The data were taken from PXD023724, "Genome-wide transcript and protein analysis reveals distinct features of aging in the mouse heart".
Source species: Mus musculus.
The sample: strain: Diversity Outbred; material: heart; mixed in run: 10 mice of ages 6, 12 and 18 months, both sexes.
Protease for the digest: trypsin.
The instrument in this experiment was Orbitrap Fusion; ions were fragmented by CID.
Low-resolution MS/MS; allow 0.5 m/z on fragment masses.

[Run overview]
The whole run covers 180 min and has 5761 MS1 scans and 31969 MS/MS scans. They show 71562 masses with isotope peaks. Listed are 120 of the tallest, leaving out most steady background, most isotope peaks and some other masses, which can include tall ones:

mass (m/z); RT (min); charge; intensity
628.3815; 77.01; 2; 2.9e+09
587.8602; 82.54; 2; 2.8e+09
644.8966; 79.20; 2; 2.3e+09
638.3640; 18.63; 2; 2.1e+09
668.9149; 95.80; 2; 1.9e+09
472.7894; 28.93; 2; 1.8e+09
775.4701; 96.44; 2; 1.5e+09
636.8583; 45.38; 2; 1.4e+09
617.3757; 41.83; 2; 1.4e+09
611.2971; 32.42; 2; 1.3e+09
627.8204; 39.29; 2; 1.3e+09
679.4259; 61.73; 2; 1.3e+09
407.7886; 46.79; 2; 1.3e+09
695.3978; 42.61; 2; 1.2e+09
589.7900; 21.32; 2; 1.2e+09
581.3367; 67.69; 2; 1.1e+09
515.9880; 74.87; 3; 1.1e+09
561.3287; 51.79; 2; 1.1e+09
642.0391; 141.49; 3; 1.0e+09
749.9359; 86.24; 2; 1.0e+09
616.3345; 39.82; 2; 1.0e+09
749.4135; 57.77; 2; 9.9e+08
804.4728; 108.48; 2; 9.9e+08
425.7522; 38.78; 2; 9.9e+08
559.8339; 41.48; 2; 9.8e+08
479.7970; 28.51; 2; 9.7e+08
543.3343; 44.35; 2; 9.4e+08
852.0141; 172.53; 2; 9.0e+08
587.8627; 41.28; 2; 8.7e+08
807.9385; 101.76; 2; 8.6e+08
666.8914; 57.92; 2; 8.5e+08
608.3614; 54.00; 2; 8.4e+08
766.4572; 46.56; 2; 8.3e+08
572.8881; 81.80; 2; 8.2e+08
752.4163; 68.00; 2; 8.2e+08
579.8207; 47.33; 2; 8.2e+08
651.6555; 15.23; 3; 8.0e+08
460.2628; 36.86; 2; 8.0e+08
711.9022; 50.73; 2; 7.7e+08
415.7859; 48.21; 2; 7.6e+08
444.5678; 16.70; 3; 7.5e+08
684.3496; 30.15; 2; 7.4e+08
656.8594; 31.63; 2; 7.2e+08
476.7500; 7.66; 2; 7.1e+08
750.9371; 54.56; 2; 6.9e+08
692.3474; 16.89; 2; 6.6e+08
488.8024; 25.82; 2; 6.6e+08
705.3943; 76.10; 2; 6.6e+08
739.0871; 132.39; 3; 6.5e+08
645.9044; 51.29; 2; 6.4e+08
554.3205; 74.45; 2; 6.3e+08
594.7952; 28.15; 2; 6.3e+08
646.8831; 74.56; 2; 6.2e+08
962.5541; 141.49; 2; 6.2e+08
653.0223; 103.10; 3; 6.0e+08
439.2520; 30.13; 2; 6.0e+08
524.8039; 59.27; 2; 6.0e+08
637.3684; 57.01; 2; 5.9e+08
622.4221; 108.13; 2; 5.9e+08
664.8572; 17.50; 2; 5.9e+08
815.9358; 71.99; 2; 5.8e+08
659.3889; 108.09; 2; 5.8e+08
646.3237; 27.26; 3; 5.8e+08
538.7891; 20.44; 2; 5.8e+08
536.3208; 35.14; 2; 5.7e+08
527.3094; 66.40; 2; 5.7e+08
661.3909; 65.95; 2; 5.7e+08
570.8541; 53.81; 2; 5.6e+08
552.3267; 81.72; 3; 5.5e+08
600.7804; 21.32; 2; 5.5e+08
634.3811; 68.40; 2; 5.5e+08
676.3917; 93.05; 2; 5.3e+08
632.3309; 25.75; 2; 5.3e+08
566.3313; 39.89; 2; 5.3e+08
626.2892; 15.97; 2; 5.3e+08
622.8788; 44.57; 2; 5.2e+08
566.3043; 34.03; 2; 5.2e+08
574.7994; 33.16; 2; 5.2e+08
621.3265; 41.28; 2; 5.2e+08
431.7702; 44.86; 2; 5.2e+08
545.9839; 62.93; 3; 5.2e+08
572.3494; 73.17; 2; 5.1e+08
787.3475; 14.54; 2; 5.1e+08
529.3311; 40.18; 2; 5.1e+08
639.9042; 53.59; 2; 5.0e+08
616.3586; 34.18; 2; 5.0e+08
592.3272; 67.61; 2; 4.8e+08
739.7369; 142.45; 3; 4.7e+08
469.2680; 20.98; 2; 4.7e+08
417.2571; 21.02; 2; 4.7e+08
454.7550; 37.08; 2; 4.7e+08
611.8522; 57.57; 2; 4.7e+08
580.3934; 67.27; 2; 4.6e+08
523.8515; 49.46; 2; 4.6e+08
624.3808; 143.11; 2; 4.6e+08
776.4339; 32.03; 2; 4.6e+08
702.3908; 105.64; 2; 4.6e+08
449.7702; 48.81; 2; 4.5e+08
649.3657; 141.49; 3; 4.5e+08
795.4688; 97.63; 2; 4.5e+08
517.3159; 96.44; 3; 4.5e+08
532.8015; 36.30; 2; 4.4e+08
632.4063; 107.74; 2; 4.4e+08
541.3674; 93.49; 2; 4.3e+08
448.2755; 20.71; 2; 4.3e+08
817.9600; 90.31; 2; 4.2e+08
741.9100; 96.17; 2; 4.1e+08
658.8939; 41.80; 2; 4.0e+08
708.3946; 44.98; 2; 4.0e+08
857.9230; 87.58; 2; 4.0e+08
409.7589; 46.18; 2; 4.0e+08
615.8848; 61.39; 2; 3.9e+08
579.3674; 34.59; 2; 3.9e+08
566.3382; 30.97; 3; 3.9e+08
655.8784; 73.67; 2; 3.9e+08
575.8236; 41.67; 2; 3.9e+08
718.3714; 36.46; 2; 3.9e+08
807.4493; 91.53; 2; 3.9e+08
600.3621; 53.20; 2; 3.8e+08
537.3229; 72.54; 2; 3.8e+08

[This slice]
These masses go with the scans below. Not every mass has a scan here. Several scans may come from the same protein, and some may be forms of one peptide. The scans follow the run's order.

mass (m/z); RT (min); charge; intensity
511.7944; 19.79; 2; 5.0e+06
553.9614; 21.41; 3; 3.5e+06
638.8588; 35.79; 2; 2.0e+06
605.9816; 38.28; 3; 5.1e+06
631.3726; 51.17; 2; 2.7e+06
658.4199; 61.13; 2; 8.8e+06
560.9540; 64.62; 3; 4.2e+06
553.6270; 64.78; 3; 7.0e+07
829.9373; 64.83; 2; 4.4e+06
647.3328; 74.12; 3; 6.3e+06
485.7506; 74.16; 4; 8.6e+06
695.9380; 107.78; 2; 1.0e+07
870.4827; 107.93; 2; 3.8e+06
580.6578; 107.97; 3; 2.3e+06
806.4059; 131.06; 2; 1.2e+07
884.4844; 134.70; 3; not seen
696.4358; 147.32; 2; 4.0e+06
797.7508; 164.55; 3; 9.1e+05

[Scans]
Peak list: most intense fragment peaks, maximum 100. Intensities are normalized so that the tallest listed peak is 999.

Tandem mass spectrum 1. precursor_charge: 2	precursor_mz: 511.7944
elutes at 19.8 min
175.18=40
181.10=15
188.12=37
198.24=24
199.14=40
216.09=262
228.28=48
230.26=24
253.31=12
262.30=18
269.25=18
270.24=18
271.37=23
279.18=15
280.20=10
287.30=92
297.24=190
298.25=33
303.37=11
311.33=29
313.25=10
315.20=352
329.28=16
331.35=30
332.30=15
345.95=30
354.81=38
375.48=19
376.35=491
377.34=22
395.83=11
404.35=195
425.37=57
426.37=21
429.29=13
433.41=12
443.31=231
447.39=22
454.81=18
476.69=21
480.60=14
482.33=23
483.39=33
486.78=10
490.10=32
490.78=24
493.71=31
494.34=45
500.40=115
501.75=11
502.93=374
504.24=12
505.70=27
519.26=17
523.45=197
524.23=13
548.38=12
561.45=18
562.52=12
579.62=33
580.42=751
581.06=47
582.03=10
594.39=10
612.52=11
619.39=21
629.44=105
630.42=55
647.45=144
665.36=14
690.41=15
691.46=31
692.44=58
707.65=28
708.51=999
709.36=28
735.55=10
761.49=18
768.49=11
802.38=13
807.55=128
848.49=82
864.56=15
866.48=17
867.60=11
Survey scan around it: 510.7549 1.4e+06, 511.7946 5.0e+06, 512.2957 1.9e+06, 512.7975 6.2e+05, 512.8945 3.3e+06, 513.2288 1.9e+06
Interpretation: NTVQGFK[TMT6plex] - high
Peak annotations:
a2	188.12
b2-H2O	198.24
b2-NH3	199.14
b2	216.09
a3	287.30
b3-H2O	297.24
b3	315.20
y4²⁺	354.81
y1	376.35
y1 isotope	377.34
y5²⁺	404.35
b4-H2O	425.37
b4	443.31
b5-H2O	482.33
b5-NH3	483.39
b5	500.40
prec-H2O²⁺	502.93
y2	523.45
y3	580.42
a6	619.39
b6-H2O	629.44
b6	647.45
y4-NH3	691.46
y4	708.51
y4 isotope	709.36
y5	807.55

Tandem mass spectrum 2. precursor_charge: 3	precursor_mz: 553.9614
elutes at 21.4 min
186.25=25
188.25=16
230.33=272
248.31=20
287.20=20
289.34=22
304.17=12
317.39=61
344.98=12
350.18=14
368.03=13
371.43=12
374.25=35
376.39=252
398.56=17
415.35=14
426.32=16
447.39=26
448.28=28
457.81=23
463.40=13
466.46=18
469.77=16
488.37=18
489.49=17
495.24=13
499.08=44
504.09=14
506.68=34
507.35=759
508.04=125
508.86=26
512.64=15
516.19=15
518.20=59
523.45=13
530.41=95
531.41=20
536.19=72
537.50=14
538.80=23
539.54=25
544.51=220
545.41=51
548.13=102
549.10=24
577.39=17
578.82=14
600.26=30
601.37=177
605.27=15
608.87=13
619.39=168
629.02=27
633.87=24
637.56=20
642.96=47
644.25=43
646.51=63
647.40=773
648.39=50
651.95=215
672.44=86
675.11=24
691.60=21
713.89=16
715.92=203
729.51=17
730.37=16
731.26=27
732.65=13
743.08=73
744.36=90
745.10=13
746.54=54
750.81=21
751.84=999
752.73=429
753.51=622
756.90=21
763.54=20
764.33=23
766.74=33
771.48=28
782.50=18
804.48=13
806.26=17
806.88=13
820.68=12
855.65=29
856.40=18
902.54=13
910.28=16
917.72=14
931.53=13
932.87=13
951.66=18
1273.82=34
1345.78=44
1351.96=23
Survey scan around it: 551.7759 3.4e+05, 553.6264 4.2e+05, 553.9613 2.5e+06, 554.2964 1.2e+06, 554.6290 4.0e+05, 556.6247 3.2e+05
Interpretation: no reliable match

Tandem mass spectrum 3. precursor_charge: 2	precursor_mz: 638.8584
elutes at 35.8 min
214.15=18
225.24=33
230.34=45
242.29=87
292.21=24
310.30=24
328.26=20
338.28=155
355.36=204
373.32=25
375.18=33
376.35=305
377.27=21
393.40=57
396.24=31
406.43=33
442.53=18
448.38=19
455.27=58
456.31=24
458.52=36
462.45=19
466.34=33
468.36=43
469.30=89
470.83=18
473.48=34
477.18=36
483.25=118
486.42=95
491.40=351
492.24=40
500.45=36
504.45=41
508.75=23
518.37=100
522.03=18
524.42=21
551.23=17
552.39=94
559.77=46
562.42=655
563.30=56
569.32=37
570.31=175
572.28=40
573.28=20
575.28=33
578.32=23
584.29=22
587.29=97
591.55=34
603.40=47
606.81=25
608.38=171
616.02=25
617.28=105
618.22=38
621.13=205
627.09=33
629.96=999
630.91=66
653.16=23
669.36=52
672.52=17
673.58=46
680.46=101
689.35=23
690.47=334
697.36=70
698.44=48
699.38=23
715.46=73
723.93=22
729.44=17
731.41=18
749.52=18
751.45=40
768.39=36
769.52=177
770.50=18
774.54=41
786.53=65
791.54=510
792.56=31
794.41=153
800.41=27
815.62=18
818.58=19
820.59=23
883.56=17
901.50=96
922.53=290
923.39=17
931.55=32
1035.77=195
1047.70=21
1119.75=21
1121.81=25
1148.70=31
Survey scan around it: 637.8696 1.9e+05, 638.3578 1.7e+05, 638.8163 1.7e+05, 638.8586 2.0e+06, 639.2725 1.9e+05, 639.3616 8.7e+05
Interpretation: QLLMTQADK[TMT6plex] - high
Peak annotations:
b2-NH3	225.24
b2	242.29
b3-NH3	338.28
b3	355.36
y1	376.35
y1 isotope	377.27
b4-H2O	468.36
b4-NH3	469.30
b4	486.42
y2	491.40
y2 isotope	492.24
y7²⁺	518.37
y3	562.42
y3 isotope	563.30
b5-H2O	569.32
b5-NH3	570.31
b5	587.29
prec-H2O²⁺	629.96
y4	690.47
b6-H2O	697.36
b6	715.46
b7-H2O	768.39
b7-NH3	769.52
b7-NH3 isotope	770.50
y5-NH3	774.54
b7	786.53
y5	791.54
y5 isotope	792.56
b8-H2O	883.56
b8	901.50
y6	922.53
y6 isotope	923.39
y7	1035.77
y8	1148.70

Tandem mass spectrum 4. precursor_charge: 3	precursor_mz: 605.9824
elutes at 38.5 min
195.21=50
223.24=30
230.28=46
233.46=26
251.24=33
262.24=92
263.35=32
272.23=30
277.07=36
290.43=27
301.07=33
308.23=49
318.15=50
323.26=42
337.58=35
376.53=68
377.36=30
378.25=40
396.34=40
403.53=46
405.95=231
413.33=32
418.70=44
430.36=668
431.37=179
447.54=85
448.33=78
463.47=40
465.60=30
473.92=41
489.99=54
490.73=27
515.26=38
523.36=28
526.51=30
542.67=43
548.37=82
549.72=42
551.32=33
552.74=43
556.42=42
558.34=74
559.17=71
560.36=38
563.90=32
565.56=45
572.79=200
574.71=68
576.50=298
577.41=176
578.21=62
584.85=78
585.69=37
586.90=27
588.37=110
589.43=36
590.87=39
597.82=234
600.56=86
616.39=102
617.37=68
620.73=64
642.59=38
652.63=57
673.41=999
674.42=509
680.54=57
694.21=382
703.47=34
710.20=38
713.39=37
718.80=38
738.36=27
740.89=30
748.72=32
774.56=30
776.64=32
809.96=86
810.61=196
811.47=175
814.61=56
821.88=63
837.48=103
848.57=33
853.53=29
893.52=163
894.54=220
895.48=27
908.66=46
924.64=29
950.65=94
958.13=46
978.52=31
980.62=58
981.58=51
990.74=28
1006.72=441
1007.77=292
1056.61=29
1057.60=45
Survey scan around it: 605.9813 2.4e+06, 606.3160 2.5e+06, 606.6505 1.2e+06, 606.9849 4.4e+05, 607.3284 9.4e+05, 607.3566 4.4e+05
Interpretation: [TMT6plex]-AFQPYGLHGGEPGTR - high
Peak annotations:
y8²⁺	405.95
y4	430.36
y4 isotope	431.37
b6²⁺	447.54
a3	548.37
b3	576.50
y6	616.39
y7 or b4	673.41
b11²⁺	694.21
y8	810.61
b6	893.52
y10	980.62
b7	1006.72
b7 isotope	1007.77

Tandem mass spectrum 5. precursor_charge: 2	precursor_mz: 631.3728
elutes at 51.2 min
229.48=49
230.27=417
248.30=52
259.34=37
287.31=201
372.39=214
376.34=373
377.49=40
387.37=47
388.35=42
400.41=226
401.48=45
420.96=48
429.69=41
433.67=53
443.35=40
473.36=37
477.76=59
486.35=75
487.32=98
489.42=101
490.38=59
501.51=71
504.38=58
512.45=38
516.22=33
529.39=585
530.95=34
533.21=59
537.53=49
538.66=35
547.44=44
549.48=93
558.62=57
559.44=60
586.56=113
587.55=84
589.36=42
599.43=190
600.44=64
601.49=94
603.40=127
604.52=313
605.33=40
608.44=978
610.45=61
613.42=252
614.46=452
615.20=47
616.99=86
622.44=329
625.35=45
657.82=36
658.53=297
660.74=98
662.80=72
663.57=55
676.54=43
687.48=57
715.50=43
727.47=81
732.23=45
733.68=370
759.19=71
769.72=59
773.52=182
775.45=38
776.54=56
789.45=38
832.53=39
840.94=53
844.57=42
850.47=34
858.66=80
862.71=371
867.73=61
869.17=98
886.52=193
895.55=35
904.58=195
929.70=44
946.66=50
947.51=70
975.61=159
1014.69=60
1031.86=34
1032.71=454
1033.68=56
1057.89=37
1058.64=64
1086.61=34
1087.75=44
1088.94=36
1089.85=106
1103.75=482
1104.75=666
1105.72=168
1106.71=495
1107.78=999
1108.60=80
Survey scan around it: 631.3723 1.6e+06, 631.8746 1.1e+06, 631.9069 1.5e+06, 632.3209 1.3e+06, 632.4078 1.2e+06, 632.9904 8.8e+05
Interpretation: [TMT6plex]-GLEEDLK[TMT6plex] - high
Peak annotations:
a1	259.34
b1	287.31
a2	372.39
y1	376.34
y1 isotope	377.49
b2	400.41
b2 isotope	401.48
y2	489.42
a3	501.51
b3	529.39
y3-H2O	586.56
y3	604.52
y3 isotope	605.33
prec-H2O²⁺	622.44
b4	658.53
y4-H2O	715.50
y4	733.68
b5	773.52
y5-H2O	844.57
y5	862.71
b6	886.52
y6	975.61

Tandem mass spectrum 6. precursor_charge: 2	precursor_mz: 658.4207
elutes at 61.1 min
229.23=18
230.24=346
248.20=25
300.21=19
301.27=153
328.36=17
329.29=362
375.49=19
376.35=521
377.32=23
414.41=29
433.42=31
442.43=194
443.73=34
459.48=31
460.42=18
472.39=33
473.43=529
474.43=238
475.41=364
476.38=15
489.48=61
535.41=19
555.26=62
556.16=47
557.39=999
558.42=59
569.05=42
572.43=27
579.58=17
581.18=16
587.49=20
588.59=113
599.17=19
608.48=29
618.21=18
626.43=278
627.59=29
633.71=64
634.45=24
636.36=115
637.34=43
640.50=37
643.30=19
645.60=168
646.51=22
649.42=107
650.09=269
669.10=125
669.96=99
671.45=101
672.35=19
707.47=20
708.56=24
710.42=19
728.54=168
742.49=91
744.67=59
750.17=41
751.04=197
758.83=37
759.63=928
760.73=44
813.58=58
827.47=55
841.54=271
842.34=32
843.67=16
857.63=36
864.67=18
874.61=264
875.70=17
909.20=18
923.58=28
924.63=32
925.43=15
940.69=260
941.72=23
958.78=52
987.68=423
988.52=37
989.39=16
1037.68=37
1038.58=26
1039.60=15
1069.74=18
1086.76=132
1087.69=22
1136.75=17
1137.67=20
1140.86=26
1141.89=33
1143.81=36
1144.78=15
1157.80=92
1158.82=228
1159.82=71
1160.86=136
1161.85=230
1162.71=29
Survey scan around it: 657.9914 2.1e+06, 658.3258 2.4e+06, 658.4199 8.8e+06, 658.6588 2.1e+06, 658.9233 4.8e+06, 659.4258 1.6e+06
Interpretation: [TMT6plex]-VIDNGIVK[TMT6plex] - high
Peak annotations:
a1	301.27
b1	329.29
y1	376.35
y1 isotope	377.32
a2	414.41
b2	442.43
y2	475.41
y2 isotope	476.38
b3	557.39
b3 isotope	558.42
y3	588.59
y4	645.60
y4 isotope	646.51
prec-H2O²⁺	649.42
b4	671.45
b4 isotope	672.35
b5	728.54
y5-NH3	742.49
y5	759.63
y5 isotope	760.73
a6	813.58
b6	841.54
y6-NH3	857.63
y6	874.61
y6 isotope	875.70
b7-NH3	923.58
b7	940.69
b7 isotope	941.72
y7	987.68
y7 isotope	988.52

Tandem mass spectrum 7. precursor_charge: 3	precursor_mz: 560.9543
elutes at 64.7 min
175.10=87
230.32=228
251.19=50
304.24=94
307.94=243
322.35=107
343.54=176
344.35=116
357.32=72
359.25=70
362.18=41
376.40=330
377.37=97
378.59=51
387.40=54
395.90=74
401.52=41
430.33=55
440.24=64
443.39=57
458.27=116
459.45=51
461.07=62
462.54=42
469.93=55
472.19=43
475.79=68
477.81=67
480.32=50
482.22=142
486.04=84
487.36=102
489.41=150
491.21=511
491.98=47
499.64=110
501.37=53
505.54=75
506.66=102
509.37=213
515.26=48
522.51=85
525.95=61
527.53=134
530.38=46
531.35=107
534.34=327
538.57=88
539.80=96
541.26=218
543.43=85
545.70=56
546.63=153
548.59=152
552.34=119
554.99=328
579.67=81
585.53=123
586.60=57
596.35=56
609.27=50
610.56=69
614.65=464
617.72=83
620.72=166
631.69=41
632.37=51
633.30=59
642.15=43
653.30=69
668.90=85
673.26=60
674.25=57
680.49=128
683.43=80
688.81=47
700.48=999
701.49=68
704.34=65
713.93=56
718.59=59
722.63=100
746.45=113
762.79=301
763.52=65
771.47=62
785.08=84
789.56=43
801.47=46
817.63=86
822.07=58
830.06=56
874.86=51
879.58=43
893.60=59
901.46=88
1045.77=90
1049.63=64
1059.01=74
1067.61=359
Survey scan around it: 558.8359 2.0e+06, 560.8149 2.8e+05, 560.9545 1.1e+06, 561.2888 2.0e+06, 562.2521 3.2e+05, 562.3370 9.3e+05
Interpretation: [TMT6plex]-LIEDTEDWRPR with a sodium ion in place of a proton (+21.982 Da); the site is not settled - fairly high
Peak annotations:
y1	175.10
y4²⁺	307.94
y5²⁺	376.40
y7²⁺	491.21
b7²⁺	534.34
prec-H2O³⁺	554.99
b3	585.53
b3 isotope	586.60
y4	614.65
b4	700.48
b4 isotope	701.49
b7-H2O	1049.63
b7	1067.61

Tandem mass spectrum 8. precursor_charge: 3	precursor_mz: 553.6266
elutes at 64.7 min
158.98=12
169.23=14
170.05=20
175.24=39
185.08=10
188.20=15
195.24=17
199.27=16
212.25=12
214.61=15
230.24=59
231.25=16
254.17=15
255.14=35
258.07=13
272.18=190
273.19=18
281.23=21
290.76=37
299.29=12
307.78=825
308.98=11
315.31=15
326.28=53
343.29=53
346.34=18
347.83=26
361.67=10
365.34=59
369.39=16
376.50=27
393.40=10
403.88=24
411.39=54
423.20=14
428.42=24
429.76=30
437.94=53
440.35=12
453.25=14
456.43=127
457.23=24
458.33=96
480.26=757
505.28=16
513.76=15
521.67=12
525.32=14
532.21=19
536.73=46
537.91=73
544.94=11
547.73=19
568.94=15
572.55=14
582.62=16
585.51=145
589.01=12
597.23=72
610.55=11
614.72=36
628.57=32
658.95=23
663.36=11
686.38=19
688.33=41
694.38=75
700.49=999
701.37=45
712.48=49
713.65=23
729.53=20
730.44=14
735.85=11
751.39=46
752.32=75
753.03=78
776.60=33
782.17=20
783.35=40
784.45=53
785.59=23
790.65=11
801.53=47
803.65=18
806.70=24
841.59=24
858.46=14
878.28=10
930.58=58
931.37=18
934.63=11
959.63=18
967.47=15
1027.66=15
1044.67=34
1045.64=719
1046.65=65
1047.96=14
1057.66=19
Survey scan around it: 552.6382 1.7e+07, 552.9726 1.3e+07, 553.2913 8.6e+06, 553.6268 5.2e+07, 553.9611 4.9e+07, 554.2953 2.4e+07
Compared with scan 7, the neutral mass is about 21.98 Da lighter. Shared peaks include that scan's b3, b4, y1 and y4²⁺. Moved by the same mass, divided by the ion's charge: scan 7's b7 to 1045.64, y5²⁺ to 365.34, y7²⁺ to 480.26.
Interpretation: [TMT6plex]-LIEDTEDWRPR - high
Peak annotations:
y1	175.24
y2	272.18
y4²⁺	307.78
b1	343.29
y5²⁺	365.34
y6²⁺	429.76
b2	456.43
y7²⁺	480.26
y8²⁺	537.91
b3	585.51
y10²⁺	658.95
b9²⁺	694.38
b4	700.49
b4 isotope	701.37
b5	801.53
b6	930.58
b7	1045.64
b7 isotope	1046.65

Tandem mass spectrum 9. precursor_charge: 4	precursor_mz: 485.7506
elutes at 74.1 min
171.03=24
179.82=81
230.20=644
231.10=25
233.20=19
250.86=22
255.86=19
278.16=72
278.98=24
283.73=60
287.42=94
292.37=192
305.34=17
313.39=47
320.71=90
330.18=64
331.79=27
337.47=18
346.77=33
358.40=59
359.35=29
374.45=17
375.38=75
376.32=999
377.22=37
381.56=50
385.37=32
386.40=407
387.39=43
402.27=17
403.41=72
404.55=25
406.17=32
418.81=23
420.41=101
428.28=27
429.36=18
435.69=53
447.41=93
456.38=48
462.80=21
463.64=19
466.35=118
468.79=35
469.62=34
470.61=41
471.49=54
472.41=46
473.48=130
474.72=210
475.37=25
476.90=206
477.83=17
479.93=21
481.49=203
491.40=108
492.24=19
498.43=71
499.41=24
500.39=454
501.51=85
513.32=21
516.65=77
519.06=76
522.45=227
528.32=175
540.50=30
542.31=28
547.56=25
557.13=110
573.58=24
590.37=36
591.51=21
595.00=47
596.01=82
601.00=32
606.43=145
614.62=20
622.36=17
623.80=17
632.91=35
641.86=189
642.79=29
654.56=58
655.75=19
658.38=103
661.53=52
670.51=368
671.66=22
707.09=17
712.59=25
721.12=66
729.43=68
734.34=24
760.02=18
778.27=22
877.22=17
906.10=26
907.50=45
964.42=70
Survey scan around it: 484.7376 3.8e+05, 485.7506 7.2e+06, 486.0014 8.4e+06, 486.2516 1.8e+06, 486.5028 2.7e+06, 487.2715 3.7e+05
Interpretation: [TMT6plex]-GVNTGAVGSYIYDK[TMT6plex] with a calcium ion in place of two protons (+37.947 Da) (unlocalised) - fairly high
Peak annotations:
b1	287.42
y1	376.32
y1 isotope	377.22
b2	386.40
b2 isotope	387.39
prec-H2O⁴⁺	481.49
b3	500.39
b3 isotope	501.51
y6²⁺	528.32
y7²⁺	557.13
y8²⁺	606.43
y9²⁺	641.86
b5	658.38
y10²⁺	670.51
b6	729.43

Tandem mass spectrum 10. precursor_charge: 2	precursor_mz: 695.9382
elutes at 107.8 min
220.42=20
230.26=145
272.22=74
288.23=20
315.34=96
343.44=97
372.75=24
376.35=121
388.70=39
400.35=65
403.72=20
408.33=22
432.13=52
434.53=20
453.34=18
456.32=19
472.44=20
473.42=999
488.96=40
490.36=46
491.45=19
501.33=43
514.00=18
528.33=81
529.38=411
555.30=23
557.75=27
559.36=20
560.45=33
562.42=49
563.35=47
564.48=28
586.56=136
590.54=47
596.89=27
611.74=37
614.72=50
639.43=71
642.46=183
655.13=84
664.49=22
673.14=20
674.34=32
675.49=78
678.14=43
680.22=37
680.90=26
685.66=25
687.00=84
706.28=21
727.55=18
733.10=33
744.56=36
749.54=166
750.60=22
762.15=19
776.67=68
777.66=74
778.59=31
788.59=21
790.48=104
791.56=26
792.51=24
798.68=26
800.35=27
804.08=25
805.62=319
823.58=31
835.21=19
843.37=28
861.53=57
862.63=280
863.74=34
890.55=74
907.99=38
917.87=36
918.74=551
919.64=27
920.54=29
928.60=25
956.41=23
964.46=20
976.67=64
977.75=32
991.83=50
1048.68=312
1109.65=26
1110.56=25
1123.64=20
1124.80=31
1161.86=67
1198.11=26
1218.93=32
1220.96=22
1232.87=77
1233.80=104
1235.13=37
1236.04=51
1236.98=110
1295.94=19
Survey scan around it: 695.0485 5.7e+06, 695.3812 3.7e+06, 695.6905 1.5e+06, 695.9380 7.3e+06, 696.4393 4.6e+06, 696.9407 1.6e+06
Interpretation: [TMT6plex]-IGELYLPK[TMT6plex] - high
Peak annotations:
a1	315.34
b1	343.44
y1	376.35
b2	400.35
y2	473.42
a3	501.33
b3	529.38
y3	586.56
b4	642.46
prec-H2O²⁺	687.00
y4	749.54
y4 isotope	750.60
b5	805.62
y5	862.63
y5 isotope	863.74
b6	918.74
b6 isotope	919.64
y7	1048.68

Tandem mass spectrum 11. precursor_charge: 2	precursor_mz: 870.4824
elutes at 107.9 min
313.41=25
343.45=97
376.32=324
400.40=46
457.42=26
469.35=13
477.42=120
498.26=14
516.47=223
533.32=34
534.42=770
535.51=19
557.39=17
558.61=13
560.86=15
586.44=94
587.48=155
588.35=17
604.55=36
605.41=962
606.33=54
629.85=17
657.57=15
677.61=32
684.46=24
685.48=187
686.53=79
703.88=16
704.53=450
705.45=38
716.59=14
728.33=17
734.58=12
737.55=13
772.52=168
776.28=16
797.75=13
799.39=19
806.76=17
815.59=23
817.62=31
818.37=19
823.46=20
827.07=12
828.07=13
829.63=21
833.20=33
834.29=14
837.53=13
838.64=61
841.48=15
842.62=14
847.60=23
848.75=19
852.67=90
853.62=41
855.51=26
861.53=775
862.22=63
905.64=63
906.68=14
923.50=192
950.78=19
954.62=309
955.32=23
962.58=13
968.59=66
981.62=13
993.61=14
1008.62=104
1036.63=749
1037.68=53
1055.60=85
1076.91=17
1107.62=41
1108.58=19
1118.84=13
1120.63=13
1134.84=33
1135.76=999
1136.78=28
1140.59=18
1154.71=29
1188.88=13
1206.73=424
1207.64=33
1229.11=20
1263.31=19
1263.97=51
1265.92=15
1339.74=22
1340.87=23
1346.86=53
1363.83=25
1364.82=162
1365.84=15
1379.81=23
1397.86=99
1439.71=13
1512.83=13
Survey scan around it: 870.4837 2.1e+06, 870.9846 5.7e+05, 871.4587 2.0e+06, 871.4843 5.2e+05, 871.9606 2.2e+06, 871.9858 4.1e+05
Interpretation: [TMT6plex]-LGGEVSC[Trioxidation]LVAGTK[TMT6plex] - fairly high
Peak annotations:
b1	343.45
y1	376.32
b2	400.40
b3	457.42
y2	477.42
y3-H2O	516.47
y3	534.42
y3 isotope	535.51
b4	586.44
y4-H2O	587.48
y4-H2O isotope	588.35
y4	605.41
y4 isotope	606.33
b5	685.48
y5	704.53
y5 isotope	705.45
b6	772.52
y6	817.62
prec-H2O²⁺	861.53
b7-H2O	905.64
b7-H2O isotope	906.68
b7	923.50
y7	968.59
a8	1008.62
b8	1036.63
y8	1055.60
a9	1107.62
b9	1135.76
y9	1154.71
b10	1206.73
b10 isotope	1207.64
y11	1340.87
b12-H2O	1346.86
b12	1364.82
b12 isotope	1365.84
y12-H2O	1379.81
y12	1397.86

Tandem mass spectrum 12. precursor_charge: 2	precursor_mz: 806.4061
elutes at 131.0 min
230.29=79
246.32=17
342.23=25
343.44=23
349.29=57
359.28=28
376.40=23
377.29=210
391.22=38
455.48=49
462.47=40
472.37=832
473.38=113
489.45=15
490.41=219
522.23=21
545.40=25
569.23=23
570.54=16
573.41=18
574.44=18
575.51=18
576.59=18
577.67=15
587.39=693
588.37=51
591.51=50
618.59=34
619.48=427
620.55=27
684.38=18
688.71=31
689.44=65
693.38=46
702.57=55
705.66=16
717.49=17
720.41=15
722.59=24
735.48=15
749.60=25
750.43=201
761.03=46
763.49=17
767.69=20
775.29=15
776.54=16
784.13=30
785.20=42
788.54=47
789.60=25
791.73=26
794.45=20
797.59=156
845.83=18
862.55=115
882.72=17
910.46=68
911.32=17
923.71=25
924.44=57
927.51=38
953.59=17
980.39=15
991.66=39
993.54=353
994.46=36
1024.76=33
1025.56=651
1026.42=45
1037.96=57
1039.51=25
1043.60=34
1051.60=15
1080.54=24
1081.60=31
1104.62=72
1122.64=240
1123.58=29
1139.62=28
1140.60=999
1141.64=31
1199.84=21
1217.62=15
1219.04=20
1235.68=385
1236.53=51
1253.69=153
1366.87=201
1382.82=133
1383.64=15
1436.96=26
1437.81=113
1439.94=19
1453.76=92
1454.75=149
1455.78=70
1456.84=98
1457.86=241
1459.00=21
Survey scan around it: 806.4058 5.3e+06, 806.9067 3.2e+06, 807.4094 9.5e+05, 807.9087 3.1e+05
Interpretation: [TMT6plex]-FLEMC[Carbamidomethyl]DDLLAR - high
Peak annotations:
y3-NH3	342.23
a1	349.29
y3	359.28
b1	377.29
y4-NH3	455.48
a2	462.47
y4 or b2-H2O	472.37
b2	490.41
y5	587.39
y5 isotope	588.37
a3	591.51
b3	619.48
b3 isotope	620.55
y6	702.57
a4	722.59
b4	750.43
prec-H2O²⁺	797.59
y7	862.55
b5	910.46
b5 isotope	911.32
y8	993.54
y8 isotope	994.46
b6	1025.56
b6 isotope	1026.42
y9-H2O	1104.62
y9	1122.64
y9 isotope	1123.58
b7	1140.60
b7 isotope	1141.64
y10	1235.68
y10 isotope	1236.53
b8	1253.69
b9	1366.87
b10	1437.81

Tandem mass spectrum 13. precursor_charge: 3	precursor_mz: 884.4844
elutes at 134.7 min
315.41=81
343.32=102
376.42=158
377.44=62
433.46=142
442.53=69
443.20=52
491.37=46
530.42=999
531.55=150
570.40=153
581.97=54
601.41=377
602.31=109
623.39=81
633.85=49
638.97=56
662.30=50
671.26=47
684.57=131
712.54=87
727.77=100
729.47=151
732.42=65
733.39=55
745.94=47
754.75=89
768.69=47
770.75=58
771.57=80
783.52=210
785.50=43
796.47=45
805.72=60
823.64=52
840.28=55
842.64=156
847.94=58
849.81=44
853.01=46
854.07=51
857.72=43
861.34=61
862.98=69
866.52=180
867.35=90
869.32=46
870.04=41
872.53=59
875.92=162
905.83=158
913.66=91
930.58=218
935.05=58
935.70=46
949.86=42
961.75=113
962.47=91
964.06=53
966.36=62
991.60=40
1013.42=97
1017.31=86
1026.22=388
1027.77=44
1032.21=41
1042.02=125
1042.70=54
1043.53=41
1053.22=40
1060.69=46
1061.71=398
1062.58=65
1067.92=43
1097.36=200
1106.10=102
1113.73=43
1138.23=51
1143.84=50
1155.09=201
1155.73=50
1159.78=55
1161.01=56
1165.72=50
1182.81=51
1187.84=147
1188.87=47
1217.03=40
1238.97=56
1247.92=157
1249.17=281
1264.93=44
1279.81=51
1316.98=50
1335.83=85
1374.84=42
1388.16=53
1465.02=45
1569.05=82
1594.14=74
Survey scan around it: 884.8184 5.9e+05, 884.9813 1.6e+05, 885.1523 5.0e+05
Interpretation: [TMT6plex]-LVQGGVFQEEAVTEALQAPGK[TMT6plex] with a sodium ion in place of a proton (+21.982 Da); the site is not settled - fairly high
Peak annotations:
a1	315.41
b1	343.32
y1	376.42
y2	433.46
b2	442.53
y3	530.42
y3 isotope	531.55
b3	570.40
y4	601.41
y4 isotope	602.31
b5	684.57
y5-NH3	712.54
y5	729.47
b6	783.52
b13-H2O²⁺	785.50
y6	842.64
b14²⁺	870.04
b15²⁺	905.83
y7	913.66
b7	930.58
y15²⁺	935.05
b16²⁺	962.47
y17²⁺	1013.42
b17-H2O²⁺	1017.31
b17²⁺	1026.22
y18²⁺	1042.02
b18²⁺	1061.71
y20²⁺	1155.09
a9	1159.78
y9	1165.72
b9	1187.84
b9 isotope	1188.87
y11	1335.83

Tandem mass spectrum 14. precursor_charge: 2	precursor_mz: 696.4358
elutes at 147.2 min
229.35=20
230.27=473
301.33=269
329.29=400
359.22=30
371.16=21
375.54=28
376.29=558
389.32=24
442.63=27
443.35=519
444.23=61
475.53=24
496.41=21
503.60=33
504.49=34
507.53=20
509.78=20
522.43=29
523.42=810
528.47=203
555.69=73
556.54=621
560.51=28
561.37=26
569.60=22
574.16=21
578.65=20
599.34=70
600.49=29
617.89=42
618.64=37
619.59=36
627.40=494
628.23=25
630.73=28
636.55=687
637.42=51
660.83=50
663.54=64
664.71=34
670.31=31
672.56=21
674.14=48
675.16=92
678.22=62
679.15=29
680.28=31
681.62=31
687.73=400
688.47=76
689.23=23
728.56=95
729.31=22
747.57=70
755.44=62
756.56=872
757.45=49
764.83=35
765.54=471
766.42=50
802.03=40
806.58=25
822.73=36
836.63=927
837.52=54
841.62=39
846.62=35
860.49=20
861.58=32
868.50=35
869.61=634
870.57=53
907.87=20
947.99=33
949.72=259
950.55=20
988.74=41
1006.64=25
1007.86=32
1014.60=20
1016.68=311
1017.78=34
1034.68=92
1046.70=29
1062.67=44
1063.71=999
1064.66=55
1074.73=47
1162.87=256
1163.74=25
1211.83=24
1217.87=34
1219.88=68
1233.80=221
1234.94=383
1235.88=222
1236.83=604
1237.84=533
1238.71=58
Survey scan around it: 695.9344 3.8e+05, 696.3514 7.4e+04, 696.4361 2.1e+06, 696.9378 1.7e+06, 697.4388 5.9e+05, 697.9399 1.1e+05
Interpretation: [TMT6plex]-VNLAELFK[TMT6plex] - high
Peak annotations:
a1	301.33
b1	329.29
y1	376.29
b2	443.35
b2 isotope	444.23
y2	523.42
a3	528.47
b3	556.54
b4	627.40
b4 isotope	628.23
y3	636.55
y3 isotope	637.42
prec-H2O²⁺	687.73
a5	728.56
y4-H2O	747.57
b5	756.56
b5 isotope	757.45
y4	765.54
y4 isotope	766.42
y5	836.63
y5 isotope	837.52
a6	841.62
b6	869.61
b6 isotope	870.57
y6	949.72
y6 isotope	950.55
b7	1016.68
b7 isotope	1017.78
y7-NH3	1046.70
y7	1063.71
y7 isotope	1064.66

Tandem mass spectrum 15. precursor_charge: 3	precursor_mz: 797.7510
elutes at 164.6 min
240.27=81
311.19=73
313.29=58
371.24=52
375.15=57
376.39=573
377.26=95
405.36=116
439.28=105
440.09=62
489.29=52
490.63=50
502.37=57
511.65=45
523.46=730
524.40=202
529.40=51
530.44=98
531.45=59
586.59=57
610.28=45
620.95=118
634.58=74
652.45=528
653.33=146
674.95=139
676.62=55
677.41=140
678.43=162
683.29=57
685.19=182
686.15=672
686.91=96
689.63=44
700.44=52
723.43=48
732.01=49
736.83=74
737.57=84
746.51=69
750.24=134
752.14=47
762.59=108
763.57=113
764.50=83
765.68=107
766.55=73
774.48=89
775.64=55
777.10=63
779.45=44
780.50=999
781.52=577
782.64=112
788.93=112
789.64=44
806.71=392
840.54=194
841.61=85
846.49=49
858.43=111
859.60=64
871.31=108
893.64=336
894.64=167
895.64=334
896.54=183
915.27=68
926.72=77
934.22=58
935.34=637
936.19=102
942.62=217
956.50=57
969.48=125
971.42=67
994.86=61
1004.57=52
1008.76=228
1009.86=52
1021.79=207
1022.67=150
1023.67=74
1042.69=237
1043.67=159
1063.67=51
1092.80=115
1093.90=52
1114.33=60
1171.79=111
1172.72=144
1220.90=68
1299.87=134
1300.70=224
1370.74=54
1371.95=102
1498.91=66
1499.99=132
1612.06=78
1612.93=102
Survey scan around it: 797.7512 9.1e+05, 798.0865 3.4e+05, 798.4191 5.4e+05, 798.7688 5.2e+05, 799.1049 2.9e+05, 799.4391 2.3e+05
Interpretation: [TMT6plex]-SNVFSMFEQAQIQEFK[TMT6plex] - high
Peak annotations:
y1	376.39
y1 isotope	377.26
a3	502.37
y2	523.46
y2 isotope	524.40
b3	530.44
b8²⁺	586.59
y3	652.45
y3 isotope	653.33
b4	677.41
b10²⁺	686.15
b5-H2O	746.51
b11²⁺	750.24
y4-H2O	762.59
y4-NH3	763.57
y4	780.50
y4 isotope	781.52
b12²⁺	806.71
y12²⁺	858.43
y5	893.64
y5 isotope	894.64
b6	895.64
b6 isotope	896.54
b14²⁺	935.34
b15²⁺	1008.76
y6	1021.79
y6 isotope	1022.67
b7	1042.69
b7 isotope	1043.67
y7	1092.80
y7 isotope	1093.90
b8	1171.79
y8	1220.90
b9	1299.87
b10	1370.74
b11	1498.91

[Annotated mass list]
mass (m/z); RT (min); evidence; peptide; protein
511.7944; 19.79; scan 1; NTVQGFK[TMT6plex]; Hspa4
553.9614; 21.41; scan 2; unknown; -
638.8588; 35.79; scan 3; QLLMTQADK[TMT6plex]; Myl7
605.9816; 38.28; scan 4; [TMT6plex]-AFQPYGLHGGEPGTR; Oplah
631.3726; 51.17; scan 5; [TMT6plex]-GLEEDLK[TMT6plex]; Rock2 (or a close relative)
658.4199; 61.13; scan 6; [TMT6plex]-VIDNGIVK[TMT6plex]; Prdx5
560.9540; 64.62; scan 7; [TMT6plex]-LIEDTEDWRPR plus a sodium ion in place of a proton (+21.982 Da), site not determined; Pdlim5
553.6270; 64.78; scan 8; [TMT6plex]-LIEDTEDWRPR; Pdlim5
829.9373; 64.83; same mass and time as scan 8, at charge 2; [TMT6plex]-LIEDTEDWRPR; Pdlim5
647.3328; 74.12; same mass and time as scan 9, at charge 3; [TMT6plex]-GVNTGAVGSYIYDK[TMT6plex] plus a calcium ion in place of two protons (+37.947 Da), site not determined; Crip2
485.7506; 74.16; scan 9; [TMT6plex]-GVNTGAVGSYIYDK[TMT6plex], carrying a calcium ion in place of two protons (+37.947 Da) at an undetermined site; Crip2
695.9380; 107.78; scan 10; [TMT6plex]-IGELYLPK[TMT6plex]; Serpina3m
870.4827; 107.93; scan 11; [TMT6plex]-LGGEVSC[Trioxidation]LVAGTK[TMT6plex]; Etfa
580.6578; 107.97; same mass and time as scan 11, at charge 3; [TMT6plex]-LGGEVSC[Trioxidation]LVAGTK[TMT6plex]; Etfa
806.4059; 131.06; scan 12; [TMT6plex]-FLEMC[Carbamidomethyl]DDLLAR; Hspa4
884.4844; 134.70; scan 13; [TMT6plex]-LVQGGVFQEEAVTEALQAPGK[TMT6plex], carrying a sodium ion in place of a proton (+21.982 Da) at an undetermined site; Oplah
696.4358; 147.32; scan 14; [TMT6plex]-VNLAELFK[TMT6plex]; Prdx5
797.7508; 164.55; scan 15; [TMT6plex]-SNVFSMFEQAQIQEFK[TMT6plex]; Myl7

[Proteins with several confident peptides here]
- Scans 1 and 12: 2 peptides of Heat shock 70 kDa protein 4 (Hspa4, Q61316). These scans cover residues 62-68 and 306-316 of its 841 residues.
- Scans 3 and 15: 2 peptides of Myosin regulatory light chain 2, atrial isoform (Myl7, Q9QVP4). These scans cover residues 23-38 and 129-137 of its 175 residues.
- Scans 4 and 13: 2 peptides of 5-oxoprolinase (Oplah, Q8K010). These scans cover residues 886-906 and 1200-1214 of its 1288 residues.
- Scans 6 and 14: 2 peptides of Peroxiredoxin-5, mitochondrial (Prdx5, P99029). These scans cover residues 72-79 and 180-187 of its 210 residues.